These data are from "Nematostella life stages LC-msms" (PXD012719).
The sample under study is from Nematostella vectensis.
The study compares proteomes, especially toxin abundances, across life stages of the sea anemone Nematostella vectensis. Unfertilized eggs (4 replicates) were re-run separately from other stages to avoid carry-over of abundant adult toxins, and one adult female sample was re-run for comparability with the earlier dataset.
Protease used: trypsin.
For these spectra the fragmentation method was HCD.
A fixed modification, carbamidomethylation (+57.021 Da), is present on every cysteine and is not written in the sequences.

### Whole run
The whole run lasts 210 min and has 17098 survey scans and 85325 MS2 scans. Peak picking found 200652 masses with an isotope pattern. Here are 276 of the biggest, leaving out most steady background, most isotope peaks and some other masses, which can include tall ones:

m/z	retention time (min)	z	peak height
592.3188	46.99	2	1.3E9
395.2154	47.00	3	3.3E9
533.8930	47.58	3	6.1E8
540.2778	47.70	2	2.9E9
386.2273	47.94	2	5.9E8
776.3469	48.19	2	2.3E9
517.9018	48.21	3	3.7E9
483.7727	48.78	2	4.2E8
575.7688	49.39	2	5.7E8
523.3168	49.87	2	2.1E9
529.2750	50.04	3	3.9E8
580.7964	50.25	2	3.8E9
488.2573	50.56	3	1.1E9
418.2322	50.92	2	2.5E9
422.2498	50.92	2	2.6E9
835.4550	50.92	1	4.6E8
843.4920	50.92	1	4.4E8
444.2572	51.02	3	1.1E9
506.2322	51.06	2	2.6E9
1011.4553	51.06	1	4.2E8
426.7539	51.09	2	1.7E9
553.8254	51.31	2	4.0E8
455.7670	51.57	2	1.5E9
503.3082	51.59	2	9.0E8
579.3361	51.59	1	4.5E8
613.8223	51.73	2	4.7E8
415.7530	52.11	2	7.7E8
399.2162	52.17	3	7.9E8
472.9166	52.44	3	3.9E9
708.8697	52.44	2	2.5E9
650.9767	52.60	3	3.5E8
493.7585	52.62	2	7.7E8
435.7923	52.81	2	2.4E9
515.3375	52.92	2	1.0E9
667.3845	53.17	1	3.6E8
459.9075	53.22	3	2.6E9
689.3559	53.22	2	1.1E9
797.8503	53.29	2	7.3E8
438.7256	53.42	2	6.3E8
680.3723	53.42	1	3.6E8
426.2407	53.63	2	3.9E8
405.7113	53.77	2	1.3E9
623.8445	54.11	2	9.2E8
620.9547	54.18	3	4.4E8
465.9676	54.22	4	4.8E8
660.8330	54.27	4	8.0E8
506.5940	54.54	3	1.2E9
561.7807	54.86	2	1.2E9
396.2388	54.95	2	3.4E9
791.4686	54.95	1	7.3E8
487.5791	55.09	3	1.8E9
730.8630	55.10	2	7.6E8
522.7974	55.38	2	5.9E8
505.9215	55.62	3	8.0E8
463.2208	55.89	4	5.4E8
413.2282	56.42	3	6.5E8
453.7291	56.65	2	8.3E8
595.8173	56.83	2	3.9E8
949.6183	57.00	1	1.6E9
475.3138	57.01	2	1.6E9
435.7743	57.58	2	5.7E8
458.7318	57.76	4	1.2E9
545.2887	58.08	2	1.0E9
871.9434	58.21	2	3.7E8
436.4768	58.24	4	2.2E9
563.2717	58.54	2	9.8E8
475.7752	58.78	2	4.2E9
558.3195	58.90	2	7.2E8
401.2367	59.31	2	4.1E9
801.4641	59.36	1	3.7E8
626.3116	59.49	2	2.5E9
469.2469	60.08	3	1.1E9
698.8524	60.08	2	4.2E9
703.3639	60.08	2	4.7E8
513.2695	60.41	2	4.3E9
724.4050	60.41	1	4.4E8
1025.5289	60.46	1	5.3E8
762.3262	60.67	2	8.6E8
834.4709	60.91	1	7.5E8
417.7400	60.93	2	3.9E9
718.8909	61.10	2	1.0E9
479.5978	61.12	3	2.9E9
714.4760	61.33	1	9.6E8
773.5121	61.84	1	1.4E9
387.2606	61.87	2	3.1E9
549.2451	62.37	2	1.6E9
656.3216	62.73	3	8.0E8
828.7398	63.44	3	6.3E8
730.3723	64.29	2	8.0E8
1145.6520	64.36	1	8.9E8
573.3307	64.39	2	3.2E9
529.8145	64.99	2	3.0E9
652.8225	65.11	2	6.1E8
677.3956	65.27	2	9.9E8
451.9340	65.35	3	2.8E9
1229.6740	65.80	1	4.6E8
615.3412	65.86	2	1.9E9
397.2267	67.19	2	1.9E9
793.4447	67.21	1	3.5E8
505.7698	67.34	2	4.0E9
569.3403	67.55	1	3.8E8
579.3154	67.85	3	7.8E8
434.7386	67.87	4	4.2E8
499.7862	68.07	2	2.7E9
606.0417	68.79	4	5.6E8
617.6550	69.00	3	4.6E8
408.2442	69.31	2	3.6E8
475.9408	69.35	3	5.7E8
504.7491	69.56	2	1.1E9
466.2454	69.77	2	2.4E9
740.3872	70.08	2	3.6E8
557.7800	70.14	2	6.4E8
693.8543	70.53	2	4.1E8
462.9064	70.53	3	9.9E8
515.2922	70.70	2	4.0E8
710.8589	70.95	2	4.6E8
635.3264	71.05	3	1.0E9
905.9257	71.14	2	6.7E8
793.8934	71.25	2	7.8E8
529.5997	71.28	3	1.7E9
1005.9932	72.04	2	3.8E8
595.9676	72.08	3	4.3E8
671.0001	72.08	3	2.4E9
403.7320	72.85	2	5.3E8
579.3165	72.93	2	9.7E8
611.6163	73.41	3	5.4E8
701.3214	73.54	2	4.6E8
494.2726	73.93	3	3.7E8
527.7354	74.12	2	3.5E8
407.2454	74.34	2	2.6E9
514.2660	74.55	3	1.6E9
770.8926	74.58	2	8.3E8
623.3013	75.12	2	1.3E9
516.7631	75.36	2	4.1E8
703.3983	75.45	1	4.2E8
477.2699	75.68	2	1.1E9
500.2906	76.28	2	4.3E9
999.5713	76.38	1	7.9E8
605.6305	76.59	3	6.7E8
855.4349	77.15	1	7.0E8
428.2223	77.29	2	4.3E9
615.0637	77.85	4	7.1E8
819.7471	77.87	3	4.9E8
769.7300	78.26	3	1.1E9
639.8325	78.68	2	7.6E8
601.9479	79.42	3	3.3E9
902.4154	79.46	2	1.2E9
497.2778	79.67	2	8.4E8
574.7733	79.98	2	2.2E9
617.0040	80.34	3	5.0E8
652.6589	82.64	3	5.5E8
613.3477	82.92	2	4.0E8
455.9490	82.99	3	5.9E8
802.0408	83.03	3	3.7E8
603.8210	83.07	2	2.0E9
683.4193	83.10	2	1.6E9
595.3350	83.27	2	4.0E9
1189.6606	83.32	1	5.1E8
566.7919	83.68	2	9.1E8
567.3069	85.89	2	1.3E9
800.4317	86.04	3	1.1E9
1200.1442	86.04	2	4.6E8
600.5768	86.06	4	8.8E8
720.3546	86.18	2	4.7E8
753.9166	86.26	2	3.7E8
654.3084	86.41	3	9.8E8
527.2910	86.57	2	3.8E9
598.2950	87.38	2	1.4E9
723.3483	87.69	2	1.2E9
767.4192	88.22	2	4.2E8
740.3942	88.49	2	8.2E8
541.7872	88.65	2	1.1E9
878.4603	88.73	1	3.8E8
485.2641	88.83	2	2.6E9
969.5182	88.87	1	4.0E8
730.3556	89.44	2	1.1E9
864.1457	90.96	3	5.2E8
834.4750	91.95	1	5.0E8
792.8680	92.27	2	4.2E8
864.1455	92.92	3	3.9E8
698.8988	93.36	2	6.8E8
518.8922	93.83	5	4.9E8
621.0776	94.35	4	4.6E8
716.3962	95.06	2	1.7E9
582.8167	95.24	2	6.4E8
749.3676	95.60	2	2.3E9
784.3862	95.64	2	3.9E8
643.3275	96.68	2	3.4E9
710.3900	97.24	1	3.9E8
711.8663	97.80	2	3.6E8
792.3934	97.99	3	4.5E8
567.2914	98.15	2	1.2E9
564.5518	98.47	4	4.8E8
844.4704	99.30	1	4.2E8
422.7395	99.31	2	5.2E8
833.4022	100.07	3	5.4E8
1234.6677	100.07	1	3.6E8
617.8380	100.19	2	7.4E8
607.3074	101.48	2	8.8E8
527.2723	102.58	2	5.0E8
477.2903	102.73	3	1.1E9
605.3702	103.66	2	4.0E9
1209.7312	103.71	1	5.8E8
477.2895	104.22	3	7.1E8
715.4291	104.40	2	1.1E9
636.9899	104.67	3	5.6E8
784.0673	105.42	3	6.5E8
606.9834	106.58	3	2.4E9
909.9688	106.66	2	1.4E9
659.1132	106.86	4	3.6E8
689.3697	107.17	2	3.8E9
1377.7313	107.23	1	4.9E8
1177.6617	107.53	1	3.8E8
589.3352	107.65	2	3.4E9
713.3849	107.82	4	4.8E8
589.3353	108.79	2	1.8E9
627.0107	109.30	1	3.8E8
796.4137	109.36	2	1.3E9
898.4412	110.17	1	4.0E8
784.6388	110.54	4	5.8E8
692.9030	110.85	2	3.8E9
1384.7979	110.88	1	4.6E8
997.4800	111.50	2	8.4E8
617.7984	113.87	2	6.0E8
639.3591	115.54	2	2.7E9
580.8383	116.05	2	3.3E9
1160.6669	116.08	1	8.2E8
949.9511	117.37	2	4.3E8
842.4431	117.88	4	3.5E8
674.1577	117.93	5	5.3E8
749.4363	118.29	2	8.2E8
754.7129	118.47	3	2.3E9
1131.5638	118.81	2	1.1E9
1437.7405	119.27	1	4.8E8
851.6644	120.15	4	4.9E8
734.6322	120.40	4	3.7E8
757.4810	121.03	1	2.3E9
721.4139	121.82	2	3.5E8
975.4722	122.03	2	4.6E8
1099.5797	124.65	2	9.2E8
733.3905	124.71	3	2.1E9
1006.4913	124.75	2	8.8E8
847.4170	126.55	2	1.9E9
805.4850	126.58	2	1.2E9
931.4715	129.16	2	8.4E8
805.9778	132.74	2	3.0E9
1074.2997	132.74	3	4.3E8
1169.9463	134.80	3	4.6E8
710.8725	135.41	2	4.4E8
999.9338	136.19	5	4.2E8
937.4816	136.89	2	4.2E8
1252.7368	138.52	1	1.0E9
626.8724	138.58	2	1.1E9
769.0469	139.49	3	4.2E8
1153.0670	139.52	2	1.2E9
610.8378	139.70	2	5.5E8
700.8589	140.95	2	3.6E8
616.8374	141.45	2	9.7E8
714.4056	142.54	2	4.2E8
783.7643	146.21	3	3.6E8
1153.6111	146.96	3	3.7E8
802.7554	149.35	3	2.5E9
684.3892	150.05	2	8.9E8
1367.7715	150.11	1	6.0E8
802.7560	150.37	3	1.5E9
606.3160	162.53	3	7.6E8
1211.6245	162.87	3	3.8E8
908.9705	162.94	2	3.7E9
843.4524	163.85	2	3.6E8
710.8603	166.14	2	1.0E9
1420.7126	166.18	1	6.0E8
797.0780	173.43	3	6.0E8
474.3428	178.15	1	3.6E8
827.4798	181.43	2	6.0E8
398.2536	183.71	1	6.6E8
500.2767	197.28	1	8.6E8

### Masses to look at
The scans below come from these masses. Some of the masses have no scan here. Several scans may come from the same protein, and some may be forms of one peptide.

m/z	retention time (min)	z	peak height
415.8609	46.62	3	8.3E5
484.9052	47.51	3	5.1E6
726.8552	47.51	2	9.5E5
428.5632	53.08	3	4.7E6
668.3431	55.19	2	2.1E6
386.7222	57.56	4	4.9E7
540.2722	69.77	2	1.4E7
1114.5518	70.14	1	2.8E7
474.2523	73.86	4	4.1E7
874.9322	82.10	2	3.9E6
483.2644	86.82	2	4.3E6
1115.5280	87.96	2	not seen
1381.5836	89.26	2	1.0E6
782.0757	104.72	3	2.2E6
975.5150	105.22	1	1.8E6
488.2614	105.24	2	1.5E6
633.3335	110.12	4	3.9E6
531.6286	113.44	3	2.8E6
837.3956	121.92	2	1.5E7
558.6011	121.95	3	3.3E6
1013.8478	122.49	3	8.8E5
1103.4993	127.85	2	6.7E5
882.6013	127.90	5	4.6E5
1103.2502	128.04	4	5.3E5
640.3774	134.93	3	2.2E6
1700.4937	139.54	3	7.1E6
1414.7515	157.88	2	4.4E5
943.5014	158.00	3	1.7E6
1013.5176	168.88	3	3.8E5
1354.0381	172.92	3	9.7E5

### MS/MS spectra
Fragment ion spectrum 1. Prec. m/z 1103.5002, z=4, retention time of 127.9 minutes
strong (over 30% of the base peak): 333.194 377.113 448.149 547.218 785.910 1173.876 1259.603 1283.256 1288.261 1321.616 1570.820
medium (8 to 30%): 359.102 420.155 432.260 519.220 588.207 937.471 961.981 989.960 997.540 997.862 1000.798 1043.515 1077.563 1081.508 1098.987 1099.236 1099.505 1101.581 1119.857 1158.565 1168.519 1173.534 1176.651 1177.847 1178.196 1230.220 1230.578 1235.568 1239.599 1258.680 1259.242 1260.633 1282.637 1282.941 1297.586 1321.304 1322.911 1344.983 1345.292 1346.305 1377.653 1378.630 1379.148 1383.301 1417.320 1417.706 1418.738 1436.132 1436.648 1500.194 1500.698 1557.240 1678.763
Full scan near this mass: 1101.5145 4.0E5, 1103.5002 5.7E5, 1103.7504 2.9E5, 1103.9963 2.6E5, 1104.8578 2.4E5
Peptide: CTDAVSAWYNEIKDYDYNDYTNHPGAMIGHFTQVVWK isolated at M+2 (moderate, 65%); or CTDAVSAWYN(deam)EIKDYDYNDYTNHPGAMIGHFTQVVWK isolated at M+1 (very weak, 20%)
Either deamidation, or the instrument picked a heavier isotope.
Peak assignments (first sequence):
333.194 y2
359.102 b3-H2O
377.113 b3
420.155 a4
432.260 y3
448.149 b4
519.220 a5
547.218 b5
785.910 y14²⁺
961.981 y17²⁺
1043.515 y18²⁺
1101.581 y9
1173.534 y29³⁺
1173.876 y29³⁺ isotope
1230.578 y21-H2O²⁺
1235.568 y30³⁺
1239.599 y21²⁺
1259.242 y31³⁺
1288.261 y32³⁺
1378.630 y23²⁺
1383.301 y35³⁺
1436.132 y24²⁺
1500.194 y25²⁺
1500.698 y25²⁺ isotope
1570.820 y14

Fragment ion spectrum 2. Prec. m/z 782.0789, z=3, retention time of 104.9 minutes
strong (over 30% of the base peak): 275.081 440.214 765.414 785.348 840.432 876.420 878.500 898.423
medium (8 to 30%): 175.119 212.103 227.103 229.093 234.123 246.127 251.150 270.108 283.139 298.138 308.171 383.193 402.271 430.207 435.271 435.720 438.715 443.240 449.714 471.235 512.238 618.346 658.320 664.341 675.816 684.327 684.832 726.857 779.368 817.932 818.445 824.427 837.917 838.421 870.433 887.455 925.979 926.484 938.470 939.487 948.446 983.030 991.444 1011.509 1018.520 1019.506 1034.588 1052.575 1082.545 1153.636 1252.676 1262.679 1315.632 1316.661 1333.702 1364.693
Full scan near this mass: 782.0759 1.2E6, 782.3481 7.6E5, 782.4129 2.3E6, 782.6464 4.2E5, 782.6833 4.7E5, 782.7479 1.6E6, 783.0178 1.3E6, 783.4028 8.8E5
Peptide: IHGYPCGIIANNGVLFSEAALK (very strong, 99%)
Peak assignments:
229.093 int NN
251.150 b2
308.171 b3
402.271 y4
443.240 a4
449.714 b8²⁺
471.235 b4
618.346 y6
675.816 b13-NH3²⁺
684.327 b13²⁺
684.832 b13²⁺ isotope
765.414 y7
870.433 a8
878.500 y8
898.423 b8
1011.509 b9
1034.588 y10
1082.545 b10
1262.679 y12
1333.702 y13

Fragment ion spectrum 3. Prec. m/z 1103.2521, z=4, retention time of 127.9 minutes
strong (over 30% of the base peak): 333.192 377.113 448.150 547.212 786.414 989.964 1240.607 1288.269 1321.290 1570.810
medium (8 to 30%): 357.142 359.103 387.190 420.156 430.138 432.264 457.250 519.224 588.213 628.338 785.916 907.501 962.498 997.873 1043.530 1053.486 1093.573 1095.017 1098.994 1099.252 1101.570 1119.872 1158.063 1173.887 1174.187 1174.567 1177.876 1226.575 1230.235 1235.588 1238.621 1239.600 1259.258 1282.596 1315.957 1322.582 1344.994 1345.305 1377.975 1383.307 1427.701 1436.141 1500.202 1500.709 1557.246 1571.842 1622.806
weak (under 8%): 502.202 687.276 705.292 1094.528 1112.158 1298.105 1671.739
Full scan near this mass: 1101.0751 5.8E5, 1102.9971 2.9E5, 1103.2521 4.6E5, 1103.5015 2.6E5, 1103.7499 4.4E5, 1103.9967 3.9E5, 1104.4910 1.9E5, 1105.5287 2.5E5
Peptide: CTDAVSAWYNEIKDYDYNDYTNHPGAMIGHFTQVVWK isolated at M+1 (strong, 85%)
Peak assignments:
333.192 y2
359.103 b3-H2O
377.113 b3
387.190 int TDAV
420.156 a4
430.138 b4-H2O
432.264 y3
448.150 b4
519.224 a5
547.212 b5
687.276 b7-H2O
705.292 b7
785.916 y14²⁺
786.414 y14²⁺ isotope
907.501 y7
1043.530 y18²⁺
1101.570 y9
1158.063 y20²⁺
1235.588 y30³⁺
1239.600 y21²⁺
1259.258 y31³⁺
1288.269 y32³⁺
1321.290 y33³⁺
1383.307 y35³⁺
1436.141 y24²⁺
1500.202 y25²⁺
1500.709 y25²⁺ isotope
1570.810 y14

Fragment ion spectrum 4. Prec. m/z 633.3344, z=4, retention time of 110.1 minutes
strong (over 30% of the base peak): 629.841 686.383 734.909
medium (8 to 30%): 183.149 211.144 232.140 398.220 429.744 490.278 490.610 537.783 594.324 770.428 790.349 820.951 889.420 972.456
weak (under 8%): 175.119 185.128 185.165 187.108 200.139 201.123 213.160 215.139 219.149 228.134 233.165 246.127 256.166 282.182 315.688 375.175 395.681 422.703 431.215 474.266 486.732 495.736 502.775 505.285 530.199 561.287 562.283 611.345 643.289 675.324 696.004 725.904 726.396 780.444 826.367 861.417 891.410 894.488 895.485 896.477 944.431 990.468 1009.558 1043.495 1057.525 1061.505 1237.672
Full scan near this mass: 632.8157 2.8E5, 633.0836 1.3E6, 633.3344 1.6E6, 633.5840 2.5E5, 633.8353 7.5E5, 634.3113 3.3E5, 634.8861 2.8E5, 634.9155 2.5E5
Peptide: FIHYNDVTAPLALTDLDRLEGR isolated at M+1 (very strong, 99%)
Peak assignments:
175.119 y1
183.149 int PL-CO
185.128 int LA
201.123 int VT
211.144 int PL
215.139 int LT
232.140 y2
233.165 a2
282.182 int APL
315.688 y5²⁺
395.681 b6²⁺
398.220 b3
429.744 y7²⁺
474.266 y4
486.732 b8-H2O²⁺
490.278 y13³⁺
490.610 y13³⁺ isotope
495.736 b8²⁺
530.199 int HYND
537.783 y9²⁺
561.287 b4
594.324 y10²⁺
629.841 y11²⁺
675.324 b5
686.383 y12²⁺
725.904 y13-H2O²⁺
726.396 y13-NH3²⁺
734.909 y13²⁺
770.428 y14²⁺
790.349 b6
820.951 y15²⁺
889.420 b7
972.456 b8-H2O
990.468 b8
1043.495 b9-H2O
1057.525 y9-NH3
1061.505 b9

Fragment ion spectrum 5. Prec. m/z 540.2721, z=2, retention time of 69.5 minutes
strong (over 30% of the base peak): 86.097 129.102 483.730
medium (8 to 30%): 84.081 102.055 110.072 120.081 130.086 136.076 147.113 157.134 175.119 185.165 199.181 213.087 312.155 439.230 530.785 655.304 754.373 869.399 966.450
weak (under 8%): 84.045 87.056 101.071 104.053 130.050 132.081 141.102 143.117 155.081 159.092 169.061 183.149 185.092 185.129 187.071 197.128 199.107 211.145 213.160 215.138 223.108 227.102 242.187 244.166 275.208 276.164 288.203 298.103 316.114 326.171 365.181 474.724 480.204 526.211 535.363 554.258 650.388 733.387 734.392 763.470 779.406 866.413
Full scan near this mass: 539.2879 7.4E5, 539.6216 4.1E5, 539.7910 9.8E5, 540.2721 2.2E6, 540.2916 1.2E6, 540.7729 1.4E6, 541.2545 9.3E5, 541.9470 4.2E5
Peptide: IPDVTDYTR (very strong, 99%)
Peak assignments:
86.097 L/I immonium
136.076 Y immonium
175.119 y1
183.149 a2
185.092 int PD-CO
211.145 b2
213.087 int PD
276.164 y2
312.155 int PDV
326.171 b3
439.230 y3
474.724 y8-H2O²⁺
483.730 y8²⁺
554.258 y4
655.304 y5
754.373 y6
869.399 y7
966.450 y8

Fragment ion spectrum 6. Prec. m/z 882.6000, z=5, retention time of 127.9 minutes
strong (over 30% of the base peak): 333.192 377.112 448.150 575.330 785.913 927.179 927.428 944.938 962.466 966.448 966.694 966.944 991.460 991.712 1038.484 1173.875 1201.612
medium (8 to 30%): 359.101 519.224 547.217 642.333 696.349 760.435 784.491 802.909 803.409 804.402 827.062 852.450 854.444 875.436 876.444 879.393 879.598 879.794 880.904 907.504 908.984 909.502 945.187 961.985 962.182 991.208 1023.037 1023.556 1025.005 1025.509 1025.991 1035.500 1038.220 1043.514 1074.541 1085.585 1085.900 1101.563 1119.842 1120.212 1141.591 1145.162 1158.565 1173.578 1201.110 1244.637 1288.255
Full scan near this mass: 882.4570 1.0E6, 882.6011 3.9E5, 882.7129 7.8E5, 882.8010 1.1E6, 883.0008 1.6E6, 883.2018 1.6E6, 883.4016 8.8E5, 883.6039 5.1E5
Peptide: CTDAVSAWYNEIKDYDYNDYTNHPGAMIGHFTQVVWK (strong, 90%)
Peak assignments:
333.192 y2
359.101 b3-H2O
377.112 b3
448.150 b4
519.224 a5
547.217 b5
760.435 y6
785.913 y14²⁺
854.444 y15²⁺
907.504 y7
961.985 y17²⁺
1043.514 y18²⁺
1288.255 y32³⁺

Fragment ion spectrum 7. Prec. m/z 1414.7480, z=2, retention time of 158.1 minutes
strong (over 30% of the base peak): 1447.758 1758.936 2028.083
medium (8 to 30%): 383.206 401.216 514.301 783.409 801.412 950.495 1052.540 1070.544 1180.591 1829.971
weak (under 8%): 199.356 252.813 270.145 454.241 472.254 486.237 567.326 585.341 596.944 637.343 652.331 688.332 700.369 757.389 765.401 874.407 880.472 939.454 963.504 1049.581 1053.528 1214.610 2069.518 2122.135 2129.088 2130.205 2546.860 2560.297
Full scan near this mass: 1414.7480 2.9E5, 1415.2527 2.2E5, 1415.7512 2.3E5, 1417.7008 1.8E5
Peptide: LTWLADTPTAPTIPAVMVNFDNLISK (strong, 90%)
Peak assignments:
270.145 int PTA
383.206 b3-H2O
401.216 b3
472.254 int TWLA
486.237 int WLAD
514.301 b4
567.326 b5-H2O
585.341 b5
700.369 b6
783.409 b7-H2O
801.412 b7
880.472 b8-H2O
950.495 y8
1049.581 y9
1052.540 b10-H2O
1070.544 b10
1180.591 y10
1447.758 y13
1758.936 y16
1829.971 y17
2028.083 y19
2122.135 b20-H2O

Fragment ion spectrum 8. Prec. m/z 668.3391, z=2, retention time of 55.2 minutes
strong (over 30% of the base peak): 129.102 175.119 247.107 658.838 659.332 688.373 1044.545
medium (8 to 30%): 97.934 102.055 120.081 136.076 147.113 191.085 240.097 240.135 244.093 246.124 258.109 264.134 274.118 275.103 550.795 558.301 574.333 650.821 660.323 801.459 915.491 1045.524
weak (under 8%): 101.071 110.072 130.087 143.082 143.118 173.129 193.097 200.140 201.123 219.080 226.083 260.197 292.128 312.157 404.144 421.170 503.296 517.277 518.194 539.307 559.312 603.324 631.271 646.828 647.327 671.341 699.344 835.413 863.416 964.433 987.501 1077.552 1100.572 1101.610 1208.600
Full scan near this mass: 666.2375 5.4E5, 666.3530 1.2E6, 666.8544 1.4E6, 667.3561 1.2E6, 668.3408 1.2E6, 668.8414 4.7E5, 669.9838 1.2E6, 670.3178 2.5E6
Peptide: QYENINANTIR (very strong, 99%)
Peak assignments:
101.071 a1
102.055 E immonium
136.076 Y immonium
175.119 y1
226.083 int EN-H2O
244.093 int EN
264.134 a2
274.118 b2-H2O
275.103 b2-NH3
292.128 b2
404.144 b3-NH3
421.170 b3
503.296 y4
518.194 b4-NH3
574.333 y5
631.271 b5-NH3
659.332 parent-H2O²⁺
671.341 y6-NH3
688.373 y6
801.459 y7
915.491 y8
1044.545 y9

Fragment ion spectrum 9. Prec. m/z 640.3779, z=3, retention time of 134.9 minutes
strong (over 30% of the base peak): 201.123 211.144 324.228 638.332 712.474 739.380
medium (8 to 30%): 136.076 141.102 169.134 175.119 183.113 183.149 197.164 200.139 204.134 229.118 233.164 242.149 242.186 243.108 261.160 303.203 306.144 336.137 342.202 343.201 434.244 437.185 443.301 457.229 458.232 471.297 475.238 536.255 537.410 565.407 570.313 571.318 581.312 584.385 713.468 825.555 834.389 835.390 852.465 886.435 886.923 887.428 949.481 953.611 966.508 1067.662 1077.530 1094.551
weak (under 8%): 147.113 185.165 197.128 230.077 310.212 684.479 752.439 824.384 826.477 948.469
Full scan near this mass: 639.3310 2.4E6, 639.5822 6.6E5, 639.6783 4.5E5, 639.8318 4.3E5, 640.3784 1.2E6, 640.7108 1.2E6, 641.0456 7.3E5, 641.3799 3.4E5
Peptide: KIPLIFLQNITGFMVGK (very strong, 99%)
Peak assignments:
147.113 y1
204.134 y2
242.186 b2
303.203 y3
306.144 int TGF
324.228 int IPL
336.137 int GFM
434.244 y4
437.185 int TGFM
471.297 int PLIF
537.410 a5
565.407 b5
581.312 y5
638.332 y6
684.479 a6
712.474 b6
739.380 y7
825.555 b7
852.465 y8
949.481 y9-NH3
953.611 b8
966.508 y9
1067.662 b9
1077.530 y10-NH3

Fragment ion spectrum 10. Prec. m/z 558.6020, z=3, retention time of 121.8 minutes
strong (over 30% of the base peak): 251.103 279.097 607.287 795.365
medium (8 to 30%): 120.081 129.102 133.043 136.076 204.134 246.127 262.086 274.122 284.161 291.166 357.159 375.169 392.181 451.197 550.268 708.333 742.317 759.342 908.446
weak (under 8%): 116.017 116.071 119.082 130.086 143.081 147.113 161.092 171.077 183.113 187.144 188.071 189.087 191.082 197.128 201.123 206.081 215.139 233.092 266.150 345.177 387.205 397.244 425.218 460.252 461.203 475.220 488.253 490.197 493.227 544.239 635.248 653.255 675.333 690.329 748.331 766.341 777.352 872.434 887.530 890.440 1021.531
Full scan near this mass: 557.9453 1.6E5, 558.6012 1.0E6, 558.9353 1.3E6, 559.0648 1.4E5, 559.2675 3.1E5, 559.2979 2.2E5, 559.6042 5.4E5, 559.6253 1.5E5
Peptide: DYLTCLLSTGVCSGK (very strong, 99%)
Peak assignments:
129.102 y1-H2O
130.086 y1-NH3
133.043 C(cam) immonium
136.076 Y immonium
147.113 y1
161.092 int ST-CO
171.077 int ST-H2O
183.113 int LS-H2O
187.144 int LT-CO
189.087 int ST
197.128 int LT-H2O
201.123 int LS
204.134 y2
215.139 int LT
246.127 int CL-CO
251.103 a2
262.086 int TC
274.122 int CL
279.097 b2
291.166 y3
345.177 int STGV
357.159 int LTC-H2O
375.169 int LTC
387.205 int CLL
392.181 b3
451.197 y4
475.220 b4-H2O
488.253 int LTCL
493.227 b4
550.268 y5
607.287 y6
635.248 b5-H2O
653.255 b5
690.329 y7-H2O
708.333 y7
748.331 b6-H2O
766.341 b6
777.352 y8-H2O
795.365 y8
890.440 y9-H2O
908.446 y9
1021.531 y10

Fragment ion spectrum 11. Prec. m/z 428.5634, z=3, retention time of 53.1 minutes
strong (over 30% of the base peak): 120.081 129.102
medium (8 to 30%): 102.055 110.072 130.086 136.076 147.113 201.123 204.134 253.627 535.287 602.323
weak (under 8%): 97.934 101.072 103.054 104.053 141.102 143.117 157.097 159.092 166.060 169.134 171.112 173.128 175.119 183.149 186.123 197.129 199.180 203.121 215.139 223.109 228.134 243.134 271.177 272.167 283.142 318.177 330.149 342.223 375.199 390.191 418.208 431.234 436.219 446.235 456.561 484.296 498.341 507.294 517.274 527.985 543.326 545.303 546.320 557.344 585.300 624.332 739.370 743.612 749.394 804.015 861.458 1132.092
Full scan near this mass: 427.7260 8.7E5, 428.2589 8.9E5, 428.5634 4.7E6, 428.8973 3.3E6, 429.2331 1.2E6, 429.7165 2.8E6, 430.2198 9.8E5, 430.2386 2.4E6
Peptide: KGYSVFGVQNGK (very strong, 99%)
Peak assignments:
101.072 Q immonium
120.081 F immonium
129.102 y1-H2O
130.086 y1-NH3
136.076 Y immonium
147.113 y1
157.097 int GV
186.123 b2
204.134 y2
228.134 int VQ
318.177 y3
375.199 y7²⁺
418.208 b4-H2O
436.219 b4
446.235 y4
507.294 a5
517.274 b5-H2O
535.287 b5
545.303 y5
585.300 y6-NH3
602.323 y6
739.370 b7
749.394 y7

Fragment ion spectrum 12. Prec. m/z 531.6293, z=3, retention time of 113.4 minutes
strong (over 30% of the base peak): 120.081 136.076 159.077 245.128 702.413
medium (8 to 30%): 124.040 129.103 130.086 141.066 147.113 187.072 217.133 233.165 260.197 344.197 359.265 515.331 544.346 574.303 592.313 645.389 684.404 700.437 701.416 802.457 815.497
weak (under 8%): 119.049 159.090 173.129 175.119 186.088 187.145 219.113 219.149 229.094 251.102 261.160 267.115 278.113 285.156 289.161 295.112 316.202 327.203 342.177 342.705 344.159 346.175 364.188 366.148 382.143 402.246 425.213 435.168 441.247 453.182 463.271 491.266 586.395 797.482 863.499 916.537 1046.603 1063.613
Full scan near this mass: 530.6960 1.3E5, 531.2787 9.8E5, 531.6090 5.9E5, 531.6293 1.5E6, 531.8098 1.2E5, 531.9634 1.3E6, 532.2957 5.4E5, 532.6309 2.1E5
Peptide: GEPFVFTLGTGQVIK (very strong, 99%)
Peak assignments:
120.081 F immonium
129.103 y1-H2O
130.086 y1-NH3
147.113 y1
159.077 a2
187.072 b2
260.197 y2
285.156 int GQV
342.705 y7-H2O²⁺
344.159 int GTGQ
344.197 int PFV
359.265 y3
491.266 int PFVF
544.346 y5
592.313 int PFVFT
645.389 y6
684.404 y7-H2O
702.413 y7
797.482 y8-H2O
815.497 y8
916.537 y9
1063.613 y10
Probable second peptide in the scan: LSYMAYYNNLVLK, charge 3, m/z 531.28; its peaks: b3 364.188, y5 586.395, y6 700.437, y7 863.499

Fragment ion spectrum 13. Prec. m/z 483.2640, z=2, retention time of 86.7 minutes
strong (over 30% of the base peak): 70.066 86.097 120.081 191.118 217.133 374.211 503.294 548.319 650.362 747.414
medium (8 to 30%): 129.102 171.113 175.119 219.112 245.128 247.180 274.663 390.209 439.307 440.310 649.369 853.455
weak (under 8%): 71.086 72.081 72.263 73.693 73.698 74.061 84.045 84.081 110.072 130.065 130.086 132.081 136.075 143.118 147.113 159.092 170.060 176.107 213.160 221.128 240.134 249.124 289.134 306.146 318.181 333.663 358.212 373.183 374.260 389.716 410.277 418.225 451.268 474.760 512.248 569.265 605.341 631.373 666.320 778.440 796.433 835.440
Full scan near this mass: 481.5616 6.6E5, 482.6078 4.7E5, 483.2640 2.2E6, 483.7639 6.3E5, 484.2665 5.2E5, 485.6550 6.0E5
Peptide: AFPFLSQR (very strong, 99%)
Peak assignments:
70.066 P immonium
84.045 Q-NH3 immonium
86.097 L/I immonium
120.081 F immonium
175.119 y1
191.118 a2
217.133 int FP-CO
219.112 b2
245.128 int FP
358.212 int PFL
373.183 y3-NH3
374.211 y6²⁺
390.209 y3
503.294 y4
650.362 y5
747.414 y6

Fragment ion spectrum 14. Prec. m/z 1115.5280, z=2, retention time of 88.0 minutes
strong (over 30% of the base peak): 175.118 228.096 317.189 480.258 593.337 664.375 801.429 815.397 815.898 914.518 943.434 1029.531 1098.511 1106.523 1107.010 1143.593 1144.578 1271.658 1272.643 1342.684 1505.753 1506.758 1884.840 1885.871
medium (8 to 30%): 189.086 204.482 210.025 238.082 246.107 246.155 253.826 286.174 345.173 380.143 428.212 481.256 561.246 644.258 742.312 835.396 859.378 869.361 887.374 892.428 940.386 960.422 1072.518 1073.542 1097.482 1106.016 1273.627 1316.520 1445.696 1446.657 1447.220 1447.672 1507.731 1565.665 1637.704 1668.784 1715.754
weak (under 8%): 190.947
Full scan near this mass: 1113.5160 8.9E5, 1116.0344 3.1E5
Peptide: TSGVTDYYAQNDLHALYAAR isolated at M+1 (weak, 60%); or TSGVTDYYAQ(deam)NDLHALYAAR (very weak, 10%); or TSGVTDYYAQN(deam)DLHALYAAR (very weak, 10%)
Peak assignments (first sequence):
175.118 y1
189.086 b2
228.096 b3-H2O
246.107 b3
246.155 y2
317.189 y3
345.173 b4
380.143 int TDY
428.212 b5-H2O
480.258 y4
561.246 b6
593.337 y5
664.375 y6
801.429 y7
859.378 a8
869.361 b8-H2O
887.374 b8
892.428 y15²⁺
914.518 y8
940.386 b9-H2O
1029.531 y9
1106.016 parent-H2O²⁺
1106.523 parent-NH3²⁺
1143.593 y10
1271.658 y11
1342.684 y12
1505.753 y13
1506.758 y13 isotope
1565.665 b14
1668.784 y14
1884.840 y16

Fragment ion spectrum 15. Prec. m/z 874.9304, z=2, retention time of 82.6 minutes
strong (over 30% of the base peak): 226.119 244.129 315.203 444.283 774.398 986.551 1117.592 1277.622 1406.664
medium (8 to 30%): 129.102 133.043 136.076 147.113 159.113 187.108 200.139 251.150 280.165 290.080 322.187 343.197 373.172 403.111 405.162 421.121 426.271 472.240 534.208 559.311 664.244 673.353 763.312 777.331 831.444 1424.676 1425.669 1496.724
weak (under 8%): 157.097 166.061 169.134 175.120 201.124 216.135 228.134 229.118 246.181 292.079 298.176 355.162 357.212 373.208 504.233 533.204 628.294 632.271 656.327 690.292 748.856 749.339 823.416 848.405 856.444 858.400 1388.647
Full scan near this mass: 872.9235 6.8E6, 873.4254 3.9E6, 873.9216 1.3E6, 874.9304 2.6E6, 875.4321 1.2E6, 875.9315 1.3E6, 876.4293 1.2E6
Peptide: VSGVECMIVTNDPTVK (very strong, 99%)
Peak assignments:
129.102 y1-H2O
133.043 C(cam) immonium
147.113 y1
157.097 int GV
159.113 a2
187.108 b2
201.124 int VT
216.135 a3
226.119 b3-H2O
229.118 int VE
244.129 b3
246.181 y2
280.165 int PTV-H2O
290.080 int EC
292.079 int CM
298.176 int PTV
315.203 a4
343.197 b4
373.172 int SGVE
403.111 int ECM-H2O
405.162 int CMI
421.121 int ECM
426.271 y4-H2O
444.283 y4
472.240 b5
504.233 int CMIV
534.208 int ECMI
559.311 y5
632.271 b6
656.327 y6-NH3
673.353 y6
763.312 b7
774.398 y7
856.444 y8-NH3
986.551 y9
1117.592 y10
1277.622 y11
1388.647 y12-H2O
1406.664 y12

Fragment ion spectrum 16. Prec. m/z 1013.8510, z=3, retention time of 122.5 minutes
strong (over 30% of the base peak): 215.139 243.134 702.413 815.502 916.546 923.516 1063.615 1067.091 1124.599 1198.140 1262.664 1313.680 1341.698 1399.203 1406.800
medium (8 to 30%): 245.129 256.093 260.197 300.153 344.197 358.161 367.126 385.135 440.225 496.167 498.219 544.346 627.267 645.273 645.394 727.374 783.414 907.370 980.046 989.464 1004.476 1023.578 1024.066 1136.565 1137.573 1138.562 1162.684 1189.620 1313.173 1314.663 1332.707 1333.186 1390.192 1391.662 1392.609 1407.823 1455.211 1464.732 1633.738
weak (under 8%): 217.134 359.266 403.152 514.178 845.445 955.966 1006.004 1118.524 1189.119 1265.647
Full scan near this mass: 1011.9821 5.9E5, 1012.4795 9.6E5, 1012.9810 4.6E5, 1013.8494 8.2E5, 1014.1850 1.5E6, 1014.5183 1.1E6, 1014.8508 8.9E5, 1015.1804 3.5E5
Compared with scan 12, the neutral mass is about 1446.67 Da heavier. Recurring here: scan 12's y2, y3, y5, y6, y7, y8, y9 and y10. Moved by the same mass: scan 12's b2 to 1633.738 (b15 here).
Peptide: LEDGTEFDSSIPRGEPFVFTLGTGQVIK (very strong, 99%)
Peak assignments:
215.139 a2
217.134 int PF-CO
243.134 b2
245.129 int PF
260.197 y2
344.197 int PFV
358.161 b3
359.266 y3
440.225 int PRGE
498.219 b5-H2O
544.346 y5
627.267 b6-H2O
645.273 b6
645.394 y6
702.413 y7
815.502 y8
907.370 b8
916.546 y9
923.516 y17²⁺
1023.578 y19²⁺
1063.615 y10
1067.091 y20²⁺
1124.599 y21²⁺
1162.684 y11
1189.119 y22-H2O²⁺
1189.620 y22-NH3²⁺
1198.140 y22²⁺
1262.664 y23²⁺
1313.173 y24²⁺
1313.680 y24²⁺ isotope
1333.186 y25-NH3²⁺
1341.698 y25²⁺
1390.192 y26-H2O²⁺
1399.203 y26²⁺
1406.800 y13
1455.211 y27-NH3²⁺
1633.738 b15

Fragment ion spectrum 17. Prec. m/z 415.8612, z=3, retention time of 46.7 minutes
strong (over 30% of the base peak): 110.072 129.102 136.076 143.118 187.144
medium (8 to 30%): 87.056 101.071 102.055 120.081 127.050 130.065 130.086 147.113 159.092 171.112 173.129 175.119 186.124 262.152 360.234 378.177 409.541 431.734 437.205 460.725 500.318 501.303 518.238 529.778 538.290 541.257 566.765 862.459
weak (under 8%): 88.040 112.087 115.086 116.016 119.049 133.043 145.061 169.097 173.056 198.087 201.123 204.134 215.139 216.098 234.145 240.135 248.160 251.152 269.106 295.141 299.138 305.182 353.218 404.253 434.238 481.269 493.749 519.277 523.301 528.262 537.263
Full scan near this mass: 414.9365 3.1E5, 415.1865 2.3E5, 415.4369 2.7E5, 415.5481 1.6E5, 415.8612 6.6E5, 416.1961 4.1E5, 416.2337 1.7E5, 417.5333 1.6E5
Peptide: GDSLHMHYTGK (very strong, 99%)
Peak assignments:
88.040 D immonium
110.072 H immonium
129.102 y1-H2O
130.086 y1-NH3
136.076 Y immonium
145.061 a2
147.113 y1
173.056 b2
186.124 y2-H2O
204.134 y2
305.182 y3
437.205 y7²⁺
493.749 y8²⁺
528.262 y9-H2O²⁺
537.263 y9²⁺

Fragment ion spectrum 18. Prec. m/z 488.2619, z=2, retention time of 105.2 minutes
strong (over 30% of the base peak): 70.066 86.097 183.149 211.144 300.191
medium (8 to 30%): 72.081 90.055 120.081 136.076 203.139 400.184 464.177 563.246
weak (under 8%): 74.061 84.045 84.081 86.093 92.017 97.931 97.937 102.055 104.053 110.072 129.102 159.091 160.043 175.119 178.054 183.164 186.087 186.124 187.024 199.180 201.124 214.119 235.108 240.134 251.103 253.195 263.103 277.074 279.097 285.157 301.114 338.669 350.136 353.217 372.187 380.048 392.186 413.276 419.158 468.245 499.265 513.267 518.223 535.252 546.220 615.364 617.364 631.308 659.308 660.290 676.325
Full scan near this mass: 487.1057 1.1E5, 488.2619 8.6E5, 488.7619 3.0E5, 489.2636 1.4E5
Peptide: YDANVLPLA (very strong, 99%)
Peak assignments:
70.066 P immonium
72.081 V immonium
86.097 L/I immonium
90.055 y1
136.076 Y immonium
183.149 int LP-CO
186.087 int AN
186.124 int NV-CO
203.139 y2
211.144 int LP
214.119 int NV
251.103 a2
279.097 b2
285.157 int ANV
300.191 y3
301.114 int DAN
350.136 b3
400.184 int DANV
413.276 y4
464.177 b4
535.252 a5
546.220 b5-NH3
563.246 b5
659.308 b6-NH3
676.325 b6

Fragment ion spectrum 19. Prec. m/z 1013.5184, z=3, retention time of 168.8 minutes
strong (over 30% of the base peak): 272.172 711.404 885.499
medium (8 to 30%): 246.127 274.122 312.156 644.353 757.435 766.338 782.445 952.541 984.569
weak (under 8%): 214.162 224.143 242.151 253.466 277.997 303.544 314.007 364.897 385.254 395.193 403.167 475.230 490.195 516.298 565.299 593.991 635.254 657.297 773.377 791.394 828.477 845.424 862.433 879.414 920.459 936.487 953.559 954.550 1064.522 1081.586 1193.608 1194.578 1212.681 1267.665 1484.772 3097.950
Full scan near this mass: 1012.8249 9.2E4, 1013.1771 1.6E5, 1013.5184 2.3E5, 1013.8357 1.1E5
Peptide: CIESYLLQGFVNQGSQDLVGALQMIPR isolated at M+2 (strong, 95%)
Peak assignments:
242.151 int LQ
246.127 a2
272.172 y2
274.122 b2
385.254 y3
403.167 b3
490.195 b4
516.298 y4
635.254 b5-H2O
644.353 y5
757.435 y6
766.338 b6
828.477 y7
879.414 b7
885.499 y8
984.569 y9
1064.522 b9
1212.681 y11
1484.772 y14

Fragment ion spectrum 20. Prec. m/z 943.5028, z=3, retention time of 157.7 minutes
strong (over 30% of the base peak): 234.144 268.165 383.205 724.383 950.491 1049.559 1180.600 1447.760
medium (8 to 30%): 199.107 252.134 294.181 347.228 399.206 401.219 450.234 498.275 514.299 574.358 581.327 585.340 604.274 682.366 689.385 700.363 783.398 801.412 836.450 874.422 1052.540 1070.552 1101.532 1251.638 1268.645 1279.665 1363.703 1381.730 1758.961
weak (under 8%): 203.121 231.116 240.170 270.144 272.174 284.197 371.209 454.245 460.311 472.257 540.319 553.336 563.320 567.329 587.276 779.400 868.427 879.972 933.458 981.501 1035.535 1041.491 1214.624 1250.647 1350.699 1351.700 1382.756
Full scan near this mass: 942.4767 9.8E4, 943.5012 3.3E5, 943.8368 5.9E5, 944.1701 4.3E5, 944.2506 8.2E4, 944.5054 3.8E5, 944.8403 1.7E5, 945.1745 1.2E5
Same neutral mass as scan 7, at another charge and at about the same time. The peaks in common include that scan's b6, b7, b10, y8, y9, y10, y13 and y16.
Peptide: LTWLADTPTAPTIPAVMVNFDNLISK (very strong, 99%)
Peak assignments:
199.107 int TP
203.121 int VM-CO
231.116 int VM
234.144 y2
252.134 int PTA-H2O
268.165 int PAV
270.144 int PTA
347.228 y3
371.209 int WLA
383.205 b3-H2O
399.206 int PAVM
401.219 b3
460.311 y4
472.257 int TWLA
498.275 int PAVMV
514.299 b4
567.329 b5-H2O
574.358 y5
581.327 int PTAPTI
585.340 b5
689.385 y6
700.363 b6
724.383 y13²⁺
783.398 b7-H2O
801.412 b7
836.450 y7
879.972 y16²⁺
933.458 y8-NH3
950.491 y8
981.501 b9-H2O
1049.559 y9
1052.540 b10-H2O
1070.552 b10
1180.600 y10
1214.624 y23²⁺
1250.647 b12-H2O
1268.645 b12
1279.665 y11
1350.699 y12
1351.700 y12 isotope
1363.703 b13-H2O
1381.730 b13
1447.760 y13
1758.961 y16

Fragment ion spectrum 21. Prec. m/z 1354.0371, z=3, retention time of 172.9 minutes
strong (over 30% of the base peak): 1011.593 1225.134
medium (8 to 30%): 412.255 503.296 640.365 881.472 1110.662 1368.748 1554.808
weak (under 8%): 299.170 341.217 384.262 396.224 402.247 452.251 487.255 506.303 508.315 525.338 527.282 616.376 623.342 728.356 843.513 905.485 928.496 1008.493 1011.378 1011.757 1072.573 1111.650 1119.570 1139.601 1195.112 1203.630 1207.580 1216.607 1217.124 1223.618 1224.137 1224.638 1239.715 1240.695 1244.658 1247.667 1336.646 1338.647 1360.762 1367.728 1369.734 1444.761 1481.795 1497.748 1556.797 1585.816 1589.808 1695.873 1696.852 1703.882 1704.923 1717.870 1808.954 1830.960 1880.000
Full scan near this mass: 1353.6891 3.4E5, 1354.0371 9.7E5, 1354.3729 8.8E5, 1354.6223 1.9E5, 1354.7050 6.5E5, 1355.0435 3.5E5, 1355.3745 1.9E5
Peptide: IANLLDPGSPFLELSQLAGYELYGEEEVPAGGIITGIGR isolated at M+1 (very strong, 98%)
Peak assignments:
299.170 b3
341.217 int NLL
384.262 a4
396.224 int PAGGI
402.247 y4
412.255 b4
487.255 int PFLE
503.296 y5
506.303 y11²⁺
508.315 b5-NH3
525.338 b5
616.376 y6
623.342 b6-NH3
640.365 b6
843.513 y9
881.472 b9
1011.593 y11
1110.662 y12
1239.715 y13
1367.728 b13
1368.748 y14
1554.808 y16
1589.808 y30²⁺
1695.873 b16
1717.870 y17
1830.960 y18
1880.000 b18

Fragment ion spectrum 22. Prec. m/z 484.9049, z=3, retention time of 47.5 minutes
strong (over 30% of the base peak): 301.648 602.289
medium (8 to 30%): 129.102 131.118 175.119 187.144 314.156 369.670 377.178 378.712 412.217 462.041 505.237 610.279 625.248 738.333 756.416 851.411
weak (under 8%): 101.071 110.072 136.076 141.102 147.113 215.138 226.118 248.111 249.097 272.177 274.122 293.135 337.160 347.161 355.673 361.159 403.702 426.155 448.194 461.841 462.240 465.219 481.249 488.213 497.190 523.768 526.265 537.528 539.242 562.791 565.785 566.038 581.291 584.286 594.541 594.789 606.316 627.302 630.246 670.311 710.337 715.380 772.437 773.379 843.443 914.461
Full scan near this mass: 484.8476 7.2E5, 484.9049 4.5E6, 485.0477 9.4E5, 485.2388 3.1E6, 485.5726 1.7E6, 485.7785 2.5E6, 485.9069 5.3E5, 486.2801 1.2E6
Peptide: LCQHAQIPQSDR (very strong, 99%)
Peak assignments:
101.071 Q immonium
110.072 H immonium
175.119 y1
226.118 int PQ
274.122 b2
293.135 y5-NH3²⁺
301.648 y5²⁺
337.160 int QHA
361.159 b6-NH3²⁺
369.670 b6²⁺
377.178 y3
426.155 int CQH
465.219 int QHAQ
488.213 y4-NH3
497.190 int CQHA
505.237 y4
526.265 y9²⁺
539.242 b4
581.291 y10-H2O²⁺
584.286 y5-H2O
602.289 y5
610.279 b5
670.311 y11²⁺
710.337 a6
715.380 y6
738.333 b6
843.443 y7
851.411 b7
914.461 y8

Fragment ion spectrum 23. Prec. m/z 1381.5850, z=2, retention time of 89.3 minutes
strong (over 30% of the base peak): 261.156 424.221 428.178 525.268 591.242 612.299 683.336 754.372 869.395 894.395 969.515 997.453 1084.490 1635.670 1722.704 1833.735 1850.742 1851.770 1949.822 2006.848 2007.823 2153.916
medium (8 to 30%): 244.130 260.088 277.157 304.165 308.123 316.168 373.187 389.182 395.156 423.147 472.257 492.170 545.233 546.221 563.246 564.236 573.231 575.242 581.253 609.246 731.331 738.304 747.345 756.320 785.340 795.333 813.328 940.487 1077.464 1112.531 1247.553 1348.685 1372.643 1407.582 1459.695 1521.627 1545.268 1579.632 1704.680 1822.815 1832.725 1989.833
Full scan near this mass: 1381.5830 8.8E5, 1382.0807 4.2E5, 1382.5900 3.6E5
Peptide: SDGYSVFGVQSGGNCYSGADAASTYNK (very strong, 99%)
Peak assignments:
244.130 y2-NH3
260.088 b3
261.156 y2
304.165 int VFG
308.123 int GYS
395.156 a4
423.147 b4
424.221 y3
492.170 b5-H2O
525.268 y4
581.253 a6
591.242 b6-H2O
609.246 b6
612.299 y5
683.336 y6
738.304 b7-H2O
754.372 y7
756.320 b7
795.333 b8-H2O
869.395 y8
894.395 b9-H2O
997.453 y10
1077.464 y21²⁺
1084.490 y11
1247.553 y12
1407.582 y13
1521.627 y14
1635.670 y16
1704.680 y17-H2O
1722.704 y17
1833.735 y18-NH3
1949.822 y19
1989.833 y20-NH3
2006.848 y20
2153.916 y21

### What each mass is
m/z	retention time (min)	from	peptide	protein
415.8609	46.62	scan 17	GDSLHMHYTGK	peptidylprolyl isomerase (A7S7R3)
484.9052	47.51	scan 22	LCQHAQIPQSDR	Syntaxin binding protein 1 (A7RYS1)
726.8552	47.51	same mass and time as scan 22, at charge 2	LCQHAQIPQSDR	Syntaxin binding protein 1 (A7RYS1)
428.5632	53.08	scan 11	KGYSVFGVQNGK	WSC domain-containing protein (A7SV14)
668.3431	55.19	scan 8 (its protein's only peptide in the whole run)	QYENINANTIR	Uncharacterized protein (A7S7M6) (rests on one peptide)
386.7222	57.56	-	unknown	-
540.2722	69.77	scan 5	IPDVTDYTR	WSC domain-containing protein (A7SV14)
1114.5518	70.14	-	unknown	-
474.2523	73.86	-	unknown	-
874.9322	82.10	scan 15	VSGVECMIVTNDPTVK	methylcrotonoyl-CoA carboxylase (A7S0B5)
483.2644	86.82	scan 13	AFPFLSQR	Syntaxin binding protein 1 (A7RYS1)
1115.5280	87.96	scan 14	TSGVTDYYAQNDLHALYAAR isolated at M+1 (modification uncertain)	methylcrotonoyl-CoA carboxylase (A7S0B5)
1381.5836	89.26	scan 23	SDGYSVFGVQSGGNCYSGADAASTYNK	WSC domain-containing protein (A7SV14)
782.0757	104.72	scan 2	IHGYPCGIIANNGVLFSEAALK	methylcrotonoyl-CoA carboxylase (A7S0B5)
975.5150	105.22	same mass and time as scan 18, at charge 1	YDANVLPLA	ShKT domain-containing protein (A7RUQ3)
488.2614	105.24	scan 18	YDANVLPLA	ShKT domain-containing protein (A7RUQ3)
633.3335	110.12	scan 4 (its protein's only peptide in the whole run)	FIHYNDVTAPLALTDLDRLEGR isolated at M+1	Pseudouridylate synthase 7 homolog (A7T011) (rests on one peptide)
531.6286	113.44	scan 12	GEPFVFTLGTGQVIK	peptidylprolyl isomerase (A7S7R3)
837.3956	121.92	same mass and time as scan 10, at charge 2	DYLTCLLSTGVCSGK	WSC domain-containing protein (A7SV14)
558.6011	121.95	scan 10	DYLTCLLSTGVCSGK	WSC domain-containing protein (A7SV14)
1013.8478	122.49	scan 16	LEDGTEFDSSIPRGEPFVFTLGTGQVIK	peptidylprolyl isomerase (A7S7R3)
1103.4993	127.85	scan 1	CTDAVSAWYNEIKDYDYNDYTNHPGAMIGHFTQVVWK isolated at M+2 (uncertain)	ShKT domain-containing protein (A7RUQ3)
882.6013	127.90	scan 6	CTDAVSAWYNEIKDYDYNDYTNHPGAMIGHFTQVVWK	ShKT domain-containing protein (A7RUQ3)
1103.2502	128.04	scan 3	CTDAVSAWYNEIKDYDYNDYTNHPGAMIGHFTQVVWK isolated at M+1	ShKT domain-containing protein (A7RUQ3)
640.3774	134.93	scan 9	KIPLIFLQNITGFMVGK	methylcrotonoyl-CoA carboxylase (A7S0B5)
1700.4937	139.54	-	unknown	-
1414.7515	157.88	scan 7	LTWLADTPTAPTIPAVMVNFDNLISK	tRNA synthetases class I (E and Q) anti-codon binding domain-containing protein (A7T704)
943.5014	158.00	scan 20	LTWLADTPTAPTIPAVMVNFDNLISK	tRNA synthetases class I (E and Q) anti-codon binding domain-containing protein (A7T704)
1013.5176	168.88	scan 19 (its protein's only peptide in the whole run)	CIESYLLQGFVNQGSQDLVGALQMIPR isolated at M+2	Pseudouridylate synthase 7 homolog (A7T011) (rests on one peptide)
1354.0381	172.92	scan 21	IANLLDPGSPFLELSQLAGYELYGEEEVPAGGIITGIGR isolated at M+1	methylcrotonoyl-CoA carboxylase (A7S0B5)

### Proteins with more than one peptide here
- Scans 1, 3, 6 and 18: 2 peptides of ShKT domain-containing protein (NEMVEDRAFT_v1g240821, A7RUQ3). These scans cover residues 158-194 and 232-240 of its 240 residues.
- Scans 2, 9, 14, 15 and 21: 5 peptides of methylcrotonoyl-CoA carboxylase (NEMVEDRAFT_v1g204823, A7S0B5). These scans cover residues 39-93, 221-240, 314-335 and 347-363 of its 515 residues.
- Scans 4 and 19: 2 peptides of Pseudouridylate synthase 7 homolog (NEMVEDRAFT_v1g139787, A7T011). These scans cover residues 329-355 and 477-498 of its 545 residues.
- Scans 5, 10, 11 and 23: 4 peptides of WSC domain-containing protein (NEMVEDRAFT_v1g217904, A7SV14). These scans cover residues 11-19, 52-63, 140-166 and 273-287 of its 326 residues.
- Scans 12, 16 and 17: 3 peptides of peptidylprolyl isomerase (NEMVEDRAFT_v1g28706, A7S7R3). These scans cover residues 38-76 of its 131 residues.
- Scans 13 and 22: 2 peptides of Syntaxin binding protein 1 (NEMVEDRAFT_v1g98056, A7RYS1). These scans cover residues 400-411 and 470-477 of its 545 residues.